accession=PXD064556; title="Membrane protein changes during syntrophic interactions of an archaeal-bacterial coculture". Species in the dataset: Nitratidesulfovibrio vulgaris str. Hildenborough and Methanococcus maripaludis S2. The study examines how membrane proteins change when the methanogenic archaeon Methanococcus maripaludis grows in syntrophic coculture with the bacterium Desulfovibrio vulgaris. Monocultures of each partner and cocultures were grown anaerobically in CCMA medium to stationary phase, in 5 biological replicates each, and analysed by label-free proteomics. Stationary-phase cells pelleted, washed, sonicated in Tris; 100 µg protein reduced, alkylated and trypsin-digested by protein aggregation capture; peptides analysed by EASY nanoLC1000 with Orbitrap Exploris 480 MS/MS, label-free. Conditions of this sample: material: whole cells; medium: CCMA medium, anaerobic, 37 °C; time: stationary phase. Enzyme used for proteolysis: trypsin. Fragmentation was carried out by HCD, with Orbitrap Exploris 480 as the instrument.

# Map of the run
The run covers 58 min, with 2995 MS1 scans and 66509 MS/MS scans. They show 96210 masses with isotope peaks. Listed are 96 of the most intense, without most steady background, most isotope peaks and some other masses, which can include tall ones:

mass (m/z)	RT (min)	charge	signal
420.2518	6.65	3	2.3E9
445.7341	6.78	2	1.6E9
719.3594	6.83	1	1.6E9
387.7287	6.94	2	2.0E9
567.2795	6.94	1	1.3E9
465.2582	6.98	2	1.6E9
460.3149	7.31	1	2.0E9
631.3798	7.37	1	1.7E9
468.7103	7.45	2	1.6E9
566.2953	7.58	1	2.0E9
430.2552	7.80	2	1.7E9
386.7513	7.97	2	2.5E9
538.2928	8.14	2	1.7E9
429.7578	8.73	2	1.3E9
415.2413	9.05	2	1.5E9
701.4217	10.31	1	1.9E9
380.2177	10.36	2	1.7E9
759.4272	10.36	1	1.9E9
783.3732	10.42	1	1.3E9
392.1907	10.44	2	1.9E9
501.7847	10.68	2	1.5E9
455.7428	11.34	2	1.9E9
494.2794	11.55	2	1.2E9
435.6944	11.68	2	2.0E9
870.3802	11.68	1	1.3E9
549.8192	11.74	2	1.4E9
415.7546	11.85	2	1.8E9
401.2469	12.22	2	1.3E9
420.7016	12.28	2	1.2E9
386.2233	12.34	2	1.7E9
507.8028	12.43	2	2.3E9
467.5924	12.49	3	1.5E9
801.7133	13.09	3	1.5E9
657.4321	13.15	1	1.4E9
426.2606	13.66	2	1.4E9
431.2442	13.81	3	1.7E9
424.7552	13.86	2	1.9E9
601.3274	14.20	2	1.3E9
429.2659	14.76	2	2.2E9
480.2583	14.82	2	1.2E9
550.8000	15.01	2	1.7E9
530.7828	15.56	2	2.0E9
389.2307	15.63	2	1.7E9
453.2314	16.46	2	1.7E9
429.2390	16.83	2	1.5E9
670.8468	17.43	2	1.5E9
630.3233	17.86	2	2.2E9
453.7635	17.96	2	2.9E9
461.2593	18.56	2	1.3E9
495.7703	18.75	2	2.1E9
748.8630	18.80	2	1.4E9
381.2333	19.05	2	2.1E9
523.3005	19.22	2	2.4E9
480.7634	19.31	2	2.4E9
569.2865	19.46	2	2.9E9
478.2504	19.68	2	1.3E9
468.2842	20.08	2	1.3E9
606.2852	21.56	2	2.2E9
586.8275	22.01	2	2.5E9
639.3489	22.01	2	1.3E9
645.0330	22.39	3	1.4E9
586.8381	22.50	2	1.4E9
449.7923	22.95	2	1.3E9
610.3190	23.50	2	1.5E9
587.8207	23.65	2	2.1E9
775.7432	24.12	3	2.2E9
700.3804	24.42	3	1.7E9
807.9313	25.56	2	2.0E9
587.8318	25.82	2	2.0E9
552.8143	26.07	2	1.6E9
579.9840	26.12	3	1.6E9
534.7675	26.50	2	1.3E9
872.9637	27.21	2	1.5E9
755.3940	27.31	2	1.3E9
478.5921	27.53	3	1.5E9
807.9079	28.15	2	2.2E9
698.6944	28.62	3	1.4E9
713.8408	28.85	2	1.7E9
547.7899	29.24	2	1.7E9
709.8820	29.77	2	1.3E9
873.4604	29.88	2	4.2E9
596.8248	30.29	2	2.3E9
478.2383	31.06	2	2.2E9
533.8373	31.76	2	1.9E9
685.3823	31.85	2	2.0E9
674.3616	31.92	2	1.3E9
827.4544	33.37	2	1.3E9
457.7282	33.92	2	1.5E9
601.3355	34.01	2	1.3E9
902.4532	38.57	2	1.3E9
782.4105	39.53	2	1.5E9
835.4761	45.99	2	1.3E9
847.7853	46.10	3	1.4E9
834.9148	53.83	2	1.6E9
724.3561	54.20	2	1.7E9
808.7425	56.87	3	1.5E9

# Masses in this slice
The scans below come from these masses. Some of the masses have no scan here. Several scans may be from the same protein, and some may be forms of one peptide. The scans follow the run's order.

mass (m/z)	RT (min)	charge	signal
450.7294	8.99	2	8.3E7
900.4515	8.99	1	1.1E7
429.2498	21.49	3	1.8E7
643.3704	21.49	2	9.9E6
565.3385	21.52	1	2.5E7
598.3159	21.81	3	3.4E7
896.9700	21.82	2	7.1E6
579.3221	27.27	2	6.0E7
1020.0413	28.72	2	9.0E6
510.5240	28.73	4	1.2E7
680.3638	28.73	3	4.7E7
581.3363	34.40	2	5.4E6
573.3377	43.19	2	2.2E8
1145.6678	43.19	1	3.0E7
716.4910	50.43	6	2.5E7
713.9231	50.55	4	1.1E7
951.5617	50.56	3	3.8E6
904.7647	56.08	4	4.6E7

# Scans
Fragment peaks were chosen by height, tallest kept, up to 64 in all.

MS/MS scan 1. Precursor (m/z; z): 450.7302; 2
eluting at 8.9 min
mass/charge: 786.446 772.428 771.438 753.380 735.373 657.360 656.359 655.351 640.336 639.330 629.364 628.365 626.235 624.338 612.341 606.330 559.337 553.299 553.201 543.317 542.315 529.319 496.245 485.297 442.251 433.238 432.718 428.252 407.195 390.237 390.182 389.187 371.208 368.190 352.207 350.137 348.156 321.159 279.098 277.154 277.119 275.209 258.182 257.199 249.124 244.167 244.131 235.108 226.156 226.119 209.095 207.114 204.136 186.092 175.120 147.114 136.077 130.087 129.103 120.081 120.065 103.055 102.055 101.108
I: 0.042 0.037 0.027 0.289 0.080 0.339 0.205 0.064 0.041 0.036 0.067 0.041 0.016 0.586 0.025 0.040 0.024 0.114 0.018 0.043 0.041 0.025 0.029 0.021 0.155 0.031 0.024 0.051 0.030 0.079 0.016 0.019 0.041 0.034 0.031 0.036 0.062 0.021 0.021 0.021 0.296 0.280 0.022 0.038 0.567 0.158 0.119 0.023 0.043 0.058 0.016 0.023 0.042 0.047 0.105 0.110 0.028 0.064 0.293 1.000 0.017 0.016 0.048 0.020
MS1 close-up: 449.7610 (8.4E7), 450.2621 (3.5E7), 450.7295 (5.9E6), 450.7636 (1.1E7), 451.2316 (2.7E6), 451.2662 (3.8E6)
Matched peaks:
101.108 immonium K
102.055 immonium E
120.081 immonium F
129.103 y1-18
130.087 y1-17
136.077 immonium Y
147.114 y1
207.114 internal-AY-28
235.108 internal-AY
244.131 internal-DK
249.124 a2
257.199 y2-18
258.182 y2-17
275.209 y2
277.119 b2
277.154 y4^2
279.098 internal-YD
348.156 b3
350.137 internal-AYD
368.190 y6-18^2
390.237 y3
407.195 internal-YDK
553.299 y4
606.330 y5-18
624.338 y5
735.373 y6-18
753.380 y6
Best match: FEAYDKK, very high
Protein: Integration host factor subunit alpha (hup-1, Q72F19, Nitratidesulfovibrio vulgaris)

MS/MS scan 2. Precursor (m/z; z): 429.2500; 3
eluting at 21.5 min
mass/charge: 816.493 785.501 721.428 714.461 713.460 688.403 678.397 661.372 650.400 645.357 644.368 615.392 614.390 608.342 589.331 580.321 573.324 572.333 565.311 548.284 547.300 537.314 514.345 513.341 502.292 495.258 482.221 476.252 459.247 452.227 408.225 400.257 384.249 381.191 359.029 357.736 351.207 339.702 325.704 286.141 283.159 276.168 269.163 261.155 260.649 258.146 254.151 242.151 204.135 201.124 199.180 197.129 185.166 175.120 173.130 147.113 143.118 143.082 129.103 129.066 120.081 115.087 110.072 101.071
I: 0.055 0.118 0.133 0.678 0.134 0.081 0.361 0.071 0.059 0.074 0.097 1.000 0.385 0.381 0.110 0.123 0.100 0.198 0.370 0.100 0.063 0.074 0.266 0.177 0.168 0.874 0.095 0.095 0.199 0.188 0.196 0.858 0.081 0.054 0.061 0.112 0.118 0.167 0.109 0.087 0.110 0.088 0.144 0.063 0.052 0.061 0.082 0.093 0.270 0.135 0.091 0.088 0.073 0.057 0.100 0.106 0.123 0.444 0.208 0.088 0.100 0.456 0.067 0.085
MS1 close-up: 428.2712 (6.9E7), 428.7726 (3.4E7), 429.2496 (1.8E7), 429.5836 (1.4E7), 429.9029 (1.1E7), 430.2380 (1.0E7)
Matched peaks:
110.072 immonium H
120.081 immonium F
129.103 y1-18
147.113 y1
204.135 y2
258.146 internal-ISG
283.159 b5^2
339.702 b6^2
351.207 y3
381.191 b3
408.225 y4
452.227 b4
495.258 y5
537.314 a5
547.300 b5-18
548.284 b5-17
565.311 b5
608.342 y6
650.400 a6
661.372 b6-17
678.397 b6
721.428 y7
Best match: KDHALLISGFGK, very high
Protein: Integration host factor subunit alpha (hup-1, Q72F19, Nitratidesulfovibrio vulgaris)
Another precursor seems to contribute: GADVEKVIEATR [z=3] - b2 129.066, y1 175.120, y2 276.168, y4 476.252, y5 589.331, y6 688.403, y7 816.493

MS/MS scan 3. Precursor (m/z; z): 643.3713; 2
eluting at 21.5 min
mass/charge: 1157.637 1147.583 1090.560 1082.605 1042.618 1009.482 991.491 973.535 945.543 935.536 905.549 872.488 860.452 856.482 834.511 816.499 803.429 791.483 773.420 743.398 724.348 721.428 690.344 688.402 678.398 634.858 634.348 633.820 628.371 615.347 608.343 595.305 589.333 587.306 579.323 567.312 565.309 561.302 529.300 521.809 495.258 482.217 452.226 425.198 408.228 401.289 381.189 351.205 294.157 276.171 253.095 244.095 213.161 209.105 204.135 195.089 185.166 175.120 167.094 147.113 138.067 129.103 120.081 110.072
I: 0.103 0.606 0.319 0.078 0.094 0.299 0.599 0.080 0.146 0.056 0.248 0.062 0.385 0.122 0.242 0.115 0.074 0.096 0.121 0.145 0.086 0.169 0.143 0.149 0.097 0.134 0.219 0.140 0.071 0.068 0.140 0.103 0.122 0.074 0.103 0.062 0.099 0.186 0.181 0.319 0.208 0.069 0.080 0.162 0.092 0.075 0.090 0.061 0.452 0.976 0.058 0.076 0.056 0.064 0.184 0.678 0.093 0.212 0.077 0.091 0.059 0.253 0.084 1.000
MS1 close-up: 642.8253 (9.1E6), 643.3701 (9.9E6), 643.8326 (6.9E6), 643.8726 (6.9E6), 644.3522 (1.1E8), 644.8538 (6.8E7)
The same neutral mass as scan 2, at another charge and at about the same time. The peaks in common include scan 2's b6, y1, y2, y3, y4, y5, y6 and y7.
Matched peaks:
110.072 immonium H
120.081 immonium F
129.103 y1-18
147.113 y1
204.135 y2
351.205 y3
381.189 b3
408.228 y4
452.226 b4
495.258 y5
521.809 y10^2
565.309 b5
579.323 y11^2
608.343 y6
634.858 precursor-17^2
678.398 b6
721.428 y7
791.483 b7
816.499 y8-18
834.511 y8
905.549 y9
935.536 b9
1042.618 y10
1082.605 b10
1157.637 y11
Best match: KDHALLISGFGK, very high
Protein: Integration host factor subunit alpha (hup-1, Q72F19, Nitratidesulfovibrio vulgaris)
Another precursor seems to contribute: HGVMGIEGIDTR [z=2] - y1 175.120, b2 195.089, b3 294.157, b4 425.198, b5 482.217, y5 561.302, b6 595.305, y6 690.344, b7 724.348, y7 803.429, y8 860.452, y9 991.491, b10 1009.482, y10 1090.560, y11 1147.583

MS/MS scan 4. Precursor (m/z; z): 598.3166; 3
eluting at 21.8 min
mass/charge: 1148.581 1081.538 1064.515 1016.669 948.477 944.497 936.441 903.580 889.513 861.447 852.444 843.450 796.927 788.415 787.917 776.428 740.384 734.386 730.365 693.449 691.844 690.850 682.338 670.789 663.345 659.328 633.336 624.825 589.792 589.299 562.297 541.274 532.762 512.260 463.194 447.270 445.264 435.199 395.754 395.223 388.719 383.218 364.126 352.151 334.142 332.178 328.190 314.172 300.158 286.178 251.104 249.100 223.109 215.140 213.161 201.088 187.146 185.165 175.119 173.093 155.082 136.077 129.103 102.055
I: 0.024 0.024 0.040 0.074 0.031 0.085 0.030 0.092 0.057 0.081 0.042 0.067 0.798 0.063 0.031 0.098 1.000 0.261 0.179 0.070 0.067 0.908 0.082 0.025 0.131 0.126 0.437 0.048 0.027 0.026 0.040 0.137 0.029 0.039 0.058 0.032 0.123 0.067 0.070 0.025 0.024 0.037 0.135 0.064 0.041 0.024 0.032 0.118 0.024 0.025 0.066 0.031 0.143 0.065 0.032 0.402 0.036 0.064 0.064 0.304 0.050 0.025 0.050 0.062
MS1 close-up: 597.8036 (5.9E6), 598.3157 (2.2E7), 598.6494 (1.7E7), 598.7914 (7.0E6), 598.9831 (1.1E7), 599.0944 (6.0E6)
Matched peaks:
102.055 immonium E
136.077 immonium Y
173.093 a2
175.119 y1
185.165 internal-IV-28
201.088 b2
213.161 internal-IV
286.178 a3
300.158 internal-DAI
314.172 b3
328.190 internal-IVD
395.223 y6^2
445.264 y3
532.762 y8-17^2
541.274 y8^2
589.299 y9-17^2
624.825 y10-17^2
633.336 y10^2
682.338 y11-17^2
690.850 y11^2
740.384 y12^2
787.917 y13-18^2
788.415 y13-17^2
796.927 y13^2
852.444 y14-18^2
861.447 y14^2
1064.515 y8-17
1081.538 y8
Best match: AEIVDAIYEKTDRNR, very high
Protein: Integration host factor subunit alpha (hup-1, Q72F19, Nitratidesulfovibrio vulgaris)
Another precursor seems to contribute: SYTLAFEAHR [z=2] - b2 251.104, b3 352.151, y3 383.218, y4 512.260, y5 659.328, y6 730.365, y7 843.450, y8 944.497

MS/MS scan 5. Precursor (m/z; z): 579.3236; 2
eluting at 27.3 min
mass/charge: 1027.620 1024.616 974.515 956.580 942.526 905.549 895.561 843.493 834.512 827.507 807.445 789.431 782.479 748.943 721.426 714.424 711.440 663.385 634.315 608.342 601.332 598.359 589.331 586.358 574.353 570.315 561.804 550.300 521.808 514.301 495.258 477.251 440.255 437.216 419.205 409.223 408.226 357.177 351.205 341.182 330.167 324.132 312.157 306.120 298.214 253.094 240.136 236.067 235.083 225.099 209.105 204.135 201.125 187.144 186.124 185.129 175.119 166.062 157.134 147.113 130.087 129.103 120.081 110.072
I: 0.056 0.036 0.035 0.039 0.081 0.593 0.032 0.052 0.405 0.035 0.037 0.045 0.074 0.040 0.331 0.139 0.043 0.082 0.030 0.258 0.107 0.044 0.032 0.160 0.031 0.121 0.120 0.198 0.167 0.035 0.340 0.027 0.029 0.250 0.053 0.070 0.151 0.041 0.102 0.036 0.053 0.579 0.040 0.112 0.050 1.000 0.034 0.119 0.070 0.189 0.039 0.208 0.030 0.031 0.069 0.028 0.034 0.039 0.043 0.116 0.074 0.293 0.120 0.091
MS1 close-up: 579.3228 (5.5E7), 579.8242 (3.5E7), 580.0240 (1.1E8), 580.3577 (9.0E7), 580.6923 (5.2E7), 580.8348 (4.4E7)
Against scan 3, the neutral mass is about 128.10 Da lighter. The peaks in common include scan 3's y3, y4, y5, y6, y7, y8, y9 and y10^2. Moved by the same mass: scan 3's b3 to 253.094 (b2 here), b4 to 324.132 (b3 here), b5 to 437.216 (b4 here), b6 to 550.300 (b5 here), b7 to 663.385 (b6 here).
Matched peaks:
110.072 immonium H
120.081 immonium F
129.103 y1-18
130.087 y1-17
147.113 y1
157.134 internal-AL-28
185.129 internal-AL
186.124 y2-18
201.125 internal-IS
204.135 y2
209.105 internal-HA
225.099 a2
235.083 b2-18
253.094 b2
298.214 internal-ALL
306.120 b3-18
324.132 b3
351.205 y3
408.226 y4
409.223 a4
419.205 b4-18
437.216 b4
477.251 y5-18
495.258 y5
521.808 y10^2
550.300 b5
570.315 precursor-18^2
608.342 y6
663.385 b6
721.426 y7
789.431 b8-18
807.445 b8
834.512 y8
905.549 y9
Best match: DHALLISGFGK, very high
Protein: Integration host factor subunit alpha (hup-1, Q72F19, Nitratidesulfovibrio vulgaris)
Another precursor seems to contribute: KLQDLLALEKPATAVK [z=3] - y6 586.358, b5 598.359, b6 711.440, b7 782.479, y8 843.493, b8 895.561, y9 956.580, y10 1027.620

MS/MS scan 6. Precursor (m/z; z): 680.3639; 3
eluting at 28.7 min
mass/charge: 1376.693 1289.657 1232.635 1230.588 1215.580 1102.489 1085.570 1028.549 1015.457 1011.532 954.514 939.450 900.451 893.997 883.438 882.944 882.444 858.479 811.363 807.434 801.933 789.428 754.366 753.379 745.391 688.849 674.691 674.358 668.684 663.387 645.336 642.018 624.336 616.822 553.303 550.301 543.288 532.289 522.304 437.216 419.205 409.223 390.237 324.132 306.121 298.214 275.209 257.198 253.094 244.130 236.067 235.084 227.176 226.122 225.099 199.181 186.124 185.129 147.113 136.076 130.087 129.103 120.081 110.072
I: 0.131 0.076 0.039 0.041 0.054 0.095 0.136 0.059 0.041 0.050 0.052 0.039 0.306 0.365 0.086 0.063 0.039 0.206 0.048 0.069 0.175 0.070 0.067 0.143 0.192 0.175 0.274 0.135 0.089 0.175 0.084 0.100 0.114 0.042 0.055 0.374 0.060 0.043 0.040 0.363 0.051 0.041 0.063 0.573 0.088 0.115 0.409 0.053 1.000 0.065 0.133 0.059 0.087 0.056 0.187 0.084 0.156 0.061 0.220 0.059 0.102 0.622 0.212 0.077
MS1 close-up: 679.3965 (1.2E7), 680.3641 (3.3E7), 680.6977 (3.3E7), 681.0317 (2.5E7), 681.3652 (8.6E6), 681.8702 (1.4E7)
Relative to scan 5, the neutral mass is about 881.44 Da heavier. Shared peaks include that scan's b2, b3, b4, b5, b6, b8 and y1. Shifted by that mass: scan 5's y2 to 1085.570 (y9 here), y3 to 1232.635 (y10 here), y4 to 1289.657 (y11 here), y5 to 1376.693 (y12 here).
Matched peaks:
110.072 immonium H
120.081 immonium F
129.103 y1-18
130.087 y1-17
136.076 immonium Y
147.113 y1
185.129 internal-AL
186.124 internal-GK
199.181 internal-LL-28
225.099 a2
227.176 internal-LL
235.084 b2-18
244.130 internal-DK
253.094 b2
257.198 y2-18
275.209 y2
298.214 internal-ALL
306.121 b3-18
324.132 b3
390.237 y3
409.223 a4
419.205 b4-18
437.216 b4
522.304 a5
532.289 b5-18
543.288 y9^2
550.301 b5
553.303 y4
616.822 y10^2
624.336 y5
642.018 y17^3
645.336 y11^2
663.387 b6
674.358 precursor-18^3
674.691 precursor-17^3
688.849 y12^2
745.391 y13^2
753.379 y6
789.428 b8-18
801.933 y14^2
807.434 b8
858.479 y15^2
882.444 y7-18
882.944 b16^2
883.438 b16^2 M+1
893.997 y16^2
900.451 y7
954.514 b9
1011.532 b10
1028.549 y8
1085.570 y9
1232.635 y10
1289.657 y11
1376.693 y12
Best match: DHALLISGFGKFEAYDKK, very high
Protein: Integration host factor subunit alpha (hup-1, Q72F19, Nitratidesulfovibrio vulgaris)

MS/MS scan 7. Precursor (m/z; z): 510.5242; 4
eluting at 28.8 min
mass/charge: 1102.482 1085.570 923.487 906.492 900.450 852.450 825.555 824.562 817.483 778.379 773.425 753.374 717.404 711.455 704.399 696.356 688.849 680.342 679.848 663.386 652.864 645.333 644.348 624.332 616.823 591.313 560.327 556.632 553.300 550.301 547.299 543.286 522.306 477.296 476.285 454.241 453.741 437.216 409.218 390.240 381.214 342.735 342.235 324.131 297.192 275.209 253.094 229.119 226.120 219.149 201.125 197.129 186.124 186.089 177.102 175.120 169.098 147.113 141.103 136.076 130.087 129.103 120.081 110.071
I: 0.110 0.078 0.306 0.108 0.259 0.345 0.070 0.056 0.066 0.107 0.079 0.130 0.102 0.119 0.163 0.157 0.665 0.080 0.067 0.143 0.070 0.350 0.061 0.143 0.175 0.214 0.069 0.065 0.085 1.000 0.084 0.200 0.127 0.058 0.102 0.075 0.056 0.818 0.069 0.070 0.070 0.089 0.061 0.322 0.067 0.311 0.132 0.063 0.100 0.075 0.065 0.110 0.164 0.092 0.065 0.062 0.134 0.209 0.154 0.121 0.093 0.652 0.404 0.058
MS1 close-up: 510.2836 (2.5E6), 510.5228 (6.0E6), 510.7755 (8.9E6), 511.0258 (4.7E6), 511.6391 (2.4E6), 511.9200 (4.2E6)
Same neutral mass as scan 6, in a different charge state and at about the same time. Shared peaks include that scan's y5, y6, y7, y9, y9^2, y10^2, y11^2 and y12^2.
Matched peaks:
110.071 immonium H
120.081 immonium F
129.103 y1-18
130.087 y1-17
136.076 immonium Y
147.113 y1
186.124 internal-GK
201.125 internal-IS
253.094 b2
275.209 y2
324.131 b3
390.240 y3
409.218 a4
437.216 b4
522.306 a5
543.286 y9^2
550.301 b5
553.300 y4
616.823 y10^2
624.332 y5
645.333 y11^2
663.386 b6
679.848 y12-18^2
680.342 y12-17^2
688.849 y12^2
753.374 y6
900.450 y7
1085.570 y9
Best match: DHALLISGFGKFEAYDKK, very high
Protein: Integration host factor subunit alpha (hup-1, Q72F19, Nitratidesulfovibrio vulgaris)

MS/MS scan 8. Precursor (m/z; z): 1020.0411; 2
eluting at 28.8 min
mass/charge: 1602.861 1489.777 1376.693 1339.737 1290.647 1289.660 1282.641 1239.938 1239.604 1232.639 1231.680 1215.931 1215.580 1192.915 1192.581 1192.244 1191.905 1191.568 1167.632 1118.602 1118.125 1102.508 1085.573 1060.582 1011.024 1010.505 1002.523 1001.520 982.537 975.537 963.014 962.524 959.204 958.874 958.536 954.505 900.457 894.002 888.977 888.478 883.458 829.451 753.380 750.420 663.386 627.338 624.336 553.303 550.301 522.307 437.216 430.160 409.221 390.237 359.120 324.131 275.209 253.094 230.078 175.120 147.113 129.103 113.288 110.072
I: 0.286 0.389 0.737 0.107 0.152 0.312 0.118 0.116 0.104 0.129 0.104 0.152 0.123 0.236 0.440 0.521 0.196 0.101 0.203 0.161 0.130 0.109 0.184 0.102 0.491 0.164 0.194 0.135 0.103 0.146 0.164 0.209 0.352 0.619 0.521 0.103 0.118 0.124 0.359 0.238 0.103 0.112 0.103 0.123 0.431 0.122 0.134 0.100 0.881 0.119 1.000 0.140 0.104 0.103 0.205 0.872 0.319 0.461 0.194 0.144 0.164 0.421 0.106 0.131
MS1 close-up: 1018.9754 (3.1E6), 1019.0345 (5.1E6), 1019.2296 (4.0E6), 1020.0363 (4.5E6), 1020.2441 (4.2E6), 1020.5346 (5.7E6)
Same neutral mass as scan 7, at another charge and at about the same time. Shared peaks include that scan's y1, y2, y3, y4, y5, y6, y7 and y9.
Matched peaks:
110.072 immonium H
129.103 y1-18
147.113 y1
253.094 b2
275.209 y2
324.131 b3
390.237 y3
409.221 a4
437.216 b4
522.307 a5
550.301 b5
553.303 y4
624.336 y5
663.386 b6
750.420 b7
753.380 y6
894.002 y16^2
900.457 y7
954.505 b9
962.524 y17^2
1011.024 precursor-18^2
1085.573 y9
1232.639 y10
1289.660 y11
1376.693 y12
1489.777 y13
1602.861 y14
Best match: DHALLISGFGKFEAYDKK, very high
Protein: Integration host factor subunit alpha (hup-1, Q72F19, Nitratidesulfovibrio vulgaris)

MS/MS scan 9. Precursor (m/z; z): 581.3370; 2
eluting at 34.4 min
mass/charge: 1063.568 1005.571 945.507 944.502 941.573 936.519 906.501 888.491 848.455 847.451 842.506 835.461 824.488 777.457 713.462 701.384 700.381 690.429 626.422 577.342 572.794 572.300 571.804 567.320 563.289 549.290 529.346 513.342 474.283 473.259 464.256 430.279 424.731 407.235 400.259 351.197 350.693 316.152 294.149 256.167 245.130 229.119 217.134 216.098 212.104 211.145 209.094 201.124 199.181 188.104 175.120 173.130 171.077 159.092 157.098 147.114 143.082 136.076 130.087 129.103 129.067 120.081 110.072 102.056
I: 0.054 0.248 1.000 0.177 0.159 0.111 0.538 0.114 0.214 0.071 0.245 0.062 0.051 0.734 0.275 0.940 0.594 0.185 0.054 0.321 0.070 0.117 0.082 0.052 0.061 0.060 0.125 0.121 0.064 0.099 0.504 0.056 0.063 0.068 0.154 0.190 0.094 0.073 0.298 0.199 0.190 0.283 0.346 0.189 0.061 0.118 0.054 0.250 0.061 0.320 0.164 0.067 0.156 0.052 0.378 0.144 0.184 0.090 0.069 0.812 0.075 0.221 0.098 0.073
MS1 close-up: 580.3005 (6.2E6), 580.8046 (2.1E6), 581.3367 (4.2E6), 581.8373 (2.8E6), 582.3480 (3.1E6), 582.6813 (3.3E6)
Matched peaks:
102.056 immonium E
129.103 a2
130.087 y1-17
147.114 y1
157.098 b2
256.167 b3
294.149 y2
316.152 internal-VES
400.259 y4-64
407.235 y3
464.256 y4
513.342 y5-64
567.320 b6-18
577.342 y5
626.422 y6-64
690.429 y6
713.462 y7-64
777.457 y7
842.506 y8-64
888.491 y8-18
906.501 y8
941.573 y9-64
1005.571 y9
Best match: GVVESLLGIM(ox)K, very high
Protein: Integration host factor subunit alpha (hup-1, Q72F19, Nitratidesulfovibrio vulgaris)
Another precursor seems to contribute: NTPFPEIWR [z=2] - y1 175.120, b2 216.098, y3 474.283, y5 700.381, y6 847.451, y7 944.502

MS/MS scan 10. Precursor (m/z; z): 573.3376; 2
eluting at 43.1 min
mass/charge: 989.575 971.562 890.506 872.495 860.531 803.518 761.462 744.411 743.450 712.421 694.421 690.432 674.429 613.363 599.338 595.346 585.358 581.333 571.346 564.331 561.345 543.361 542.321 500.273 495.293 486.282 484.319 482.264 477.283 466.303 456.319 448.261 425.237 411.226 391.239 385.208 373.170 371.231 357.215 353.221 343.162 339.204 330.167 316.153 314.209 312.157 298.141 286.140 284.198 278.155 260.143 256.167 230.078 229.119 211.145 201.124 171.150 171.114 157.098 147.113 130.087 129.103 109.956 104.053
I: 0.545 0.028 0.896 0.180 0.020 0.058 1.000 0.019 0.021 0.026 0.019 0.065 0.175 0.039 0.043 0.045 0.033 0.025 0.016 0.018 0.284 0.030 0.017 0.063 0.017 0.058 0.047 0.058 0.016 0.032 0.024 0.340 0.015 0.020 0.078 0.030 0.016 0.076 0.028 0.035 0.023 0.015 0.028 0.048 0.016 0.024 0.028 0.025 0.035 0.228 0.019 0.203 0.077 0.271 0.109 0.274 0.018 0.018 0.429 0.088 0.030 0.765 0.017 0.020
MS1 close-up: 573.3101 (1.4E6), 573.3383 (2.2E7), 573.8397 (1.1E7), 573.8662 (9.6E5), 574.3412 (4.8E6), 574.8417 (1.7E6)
Against scan 9, the neutral mass is about 16.00 Da lighter. Recurring here: that scan's b2, b3 and y1. Shifted by that mass: scan 9's y2 to 278.155, y3 to 391.239, y4 to 448.261, y5 to 561.345, y6 to 674.429.
Matched peaks:
104.053 immonium M
129.103 a2
130.087 y1-17
147.113 y1
157.098 b2
171.114 internal-LG
201.124 internal-SL
229.119 internal-VE
256.167 b3
260.143 y2-18
278.155 y2
284.198 internal-LLG
298.141 internal-VES-18
312.157 internal-ESL-18
314.209 internal-SLL
316.153 internal-VES
330.167 internal-ESL
357.215 a4
371.231 internal-SLLG
385.208 b4
391.239 y3
448.261 y4
486.282 y9-18^2
495.293 y9^2
561.345 y5
564.331 precursor-18^2
674.429 y6
743.450 y7-18
761.462 y7
872.495 y8-18
890.506 y8
971.562 y9-18
989.575 y9
Best match: GVVESLLGIMK, very high
Protein: Integration host factor subunit alpha (hup-1, Q72F19, Nitratidesulfovibrio vulgaris)

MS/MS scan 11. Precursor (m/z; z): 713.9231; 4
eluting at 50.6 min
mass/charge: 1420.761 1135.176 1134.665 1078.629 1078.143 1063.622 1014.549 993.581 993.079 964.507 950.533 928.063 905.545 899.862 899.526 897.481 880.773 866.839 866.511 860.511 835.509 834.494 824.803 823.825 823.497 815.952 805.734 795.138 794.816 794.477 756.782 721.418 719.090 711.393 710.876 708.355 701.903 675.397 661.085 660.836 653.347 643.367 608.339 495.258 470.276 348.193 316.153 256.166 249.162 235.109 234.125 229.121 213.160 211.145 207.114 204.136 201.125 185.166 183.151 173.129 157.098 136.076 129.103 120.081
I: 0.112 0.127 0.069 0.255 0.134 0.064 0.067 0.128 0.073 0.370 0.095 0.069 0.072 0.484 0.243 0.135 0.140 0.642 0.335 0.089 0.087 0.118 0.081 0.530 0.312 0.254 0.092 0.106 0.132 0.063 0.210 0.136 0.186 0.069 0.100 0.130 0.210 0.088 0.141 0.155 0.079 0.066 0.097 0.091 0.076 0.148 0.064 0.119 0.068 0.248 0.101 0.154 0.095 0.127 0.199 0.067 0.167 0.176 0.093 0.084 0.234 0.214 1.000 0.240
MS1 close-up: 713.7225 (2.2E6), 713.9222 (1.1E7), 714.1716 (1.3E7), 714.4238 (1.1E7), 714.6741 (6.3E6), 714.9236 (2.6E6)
Against scan 2, the neutral mass is about 1566.94 Da heavier. Recurring here: that scan's y2, y5, y6 and y7.
Matched peaks:
120.081 immonium F
129.103 a2
157.098 b2
204.136 y2
256.166 b3
316.153 internal-VES
495.258 y5
608.339 y6
643.367 y12^2
719.090 y20^3
721.418 y7
756.782 y21^3
794.477 y22^3
794.816 y22^3 M+1
823.497 y23^3
823.825 y23^3 M+1
834.494 y8
866.511 y24^3
866.839 y24^3 M+1
899.526 y25^3
899.862 y25^3 M+1
905.545 y9
993.079 y18^2
993.581 y18^2 M+1
1078.143 y20^2
1134.665 y21^2
1135.176 y21^2 M+1
Best match: GVVESLLGIMKQAIKKDHALLISGFGK, very high
Protein: Integration host factor subunit alpha (hup-1, Q72F19, Nitratidesulfovibrio vulgaris)

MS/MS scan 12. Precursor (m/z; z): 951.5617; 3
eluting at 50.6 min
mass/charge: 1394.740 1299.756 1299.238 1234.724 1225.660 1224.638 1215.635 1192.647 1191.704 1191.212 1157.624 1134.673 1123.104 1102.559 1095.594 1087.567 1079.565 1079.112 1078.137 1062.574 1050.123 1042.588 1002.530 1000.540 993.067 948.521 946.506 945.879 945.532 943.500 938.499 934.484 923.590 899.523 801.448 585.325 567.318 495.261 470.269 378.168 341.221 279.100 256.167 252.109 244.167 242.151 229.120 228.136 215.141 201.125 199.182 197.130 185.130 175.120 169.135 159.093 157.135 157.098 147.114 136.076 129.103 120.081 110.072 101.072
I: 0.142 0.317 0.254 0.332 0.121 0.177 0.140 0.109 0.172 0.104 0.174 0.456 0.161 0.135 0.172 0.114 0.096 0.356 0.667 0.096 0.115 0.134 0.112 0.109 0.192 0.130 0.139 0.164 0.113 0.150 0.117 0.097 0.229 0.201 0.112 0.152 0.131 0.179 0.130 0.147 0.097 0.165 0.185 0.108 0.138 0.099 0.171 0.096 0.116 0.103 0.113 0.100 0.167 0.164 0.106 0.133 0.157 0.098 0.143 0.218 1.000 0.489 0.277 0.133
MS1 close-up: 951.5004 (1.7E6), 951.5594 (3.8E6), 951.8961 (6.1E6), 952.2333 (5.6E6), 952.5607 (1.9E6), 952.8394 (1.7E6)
The same neutral mass as scan 11, at another charge and at about the same time. Shared peaks include that scan's b2, b3, y5, y18^2, y20^2, y21^2 and y25^3.
Matched peaks:
101.072 immonium Q
110.072 immonium H
120.081 immonium F
129.103 a2
147.114 y1
157.098 b2
157.135 internal-AI-28
185.130 internal-AI
201.125 internal-SL
229.120 internal-VE
256.167 b3
495.261 y5
567.318 b6-18
585.325 b6
899.523 y25^3
945.532 precursor-18^3
945.879 precursor-17^3
993.067 y18^2
1042.588 y10
1078.137 y20^2
1134.673 y21^2
1157.624 y11
1191.212 y22^2
1191.704 y22^2 M+1
1234.724 y23^2
1299.238 y24^2
Best match: GVVESLLGIMKQAIKKDHALLISGFGK, high
Protein: Integration host factor subunit alpha (hup-1, Q72F19, Nitratidesulfovibrio vulgaris)

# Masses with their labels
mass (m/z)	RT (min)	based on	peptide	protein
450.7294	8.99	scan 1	FEAYDKK	hup-1
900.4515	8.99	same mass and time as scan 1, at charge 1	FEAYDKK	hup-1
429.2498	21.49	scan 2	KDHALLISGFGK	hup-1
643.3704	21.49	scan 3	KDHALLISGFGK	hup-1
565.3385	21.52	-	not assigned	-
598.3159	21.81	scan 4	AEIVDAIYEKTDRNR	hup-1
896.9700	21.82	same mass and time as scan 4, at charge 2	AEIVDAIYEKTDRNR	hup-1
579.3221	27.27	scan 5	DHALLISGFGK	hup-1
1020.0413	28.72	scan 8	DHALLISGFGKFEAYDKK	hup-1
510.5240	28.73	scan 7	DHALLISGFGKFEAYDKK	hup-1
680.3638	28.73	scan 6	DHALLISGFGKFEAYDKK	hup-1
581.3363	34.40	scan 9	GVVESLLGIM(ox)K	hup-1
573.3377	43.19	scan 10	GVVESLLGIMK	hup-1
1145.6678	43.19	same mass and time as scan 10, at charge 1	GVVESLLGIMK	hup-1
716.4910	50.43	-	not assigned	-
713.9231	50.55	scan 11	GVVESLLGIMKQAIKKDHALLISGFGK	hup-1
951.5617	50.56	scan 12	GVVESLLGIMKQAIKKDHALLISGFGK	hup-1
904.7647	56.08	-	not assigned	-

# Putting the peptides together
- Scans 1, 2, 3, 4, 5, 6, 7, 8, 9, 10, 11 and 12: 7 peptides of Integration host factor subunit alpha (hup-1, Q72F19, Nitratidesulfovibrio vulgaris). These scans cover residues 8-22 and 27-60 of its 95 residues.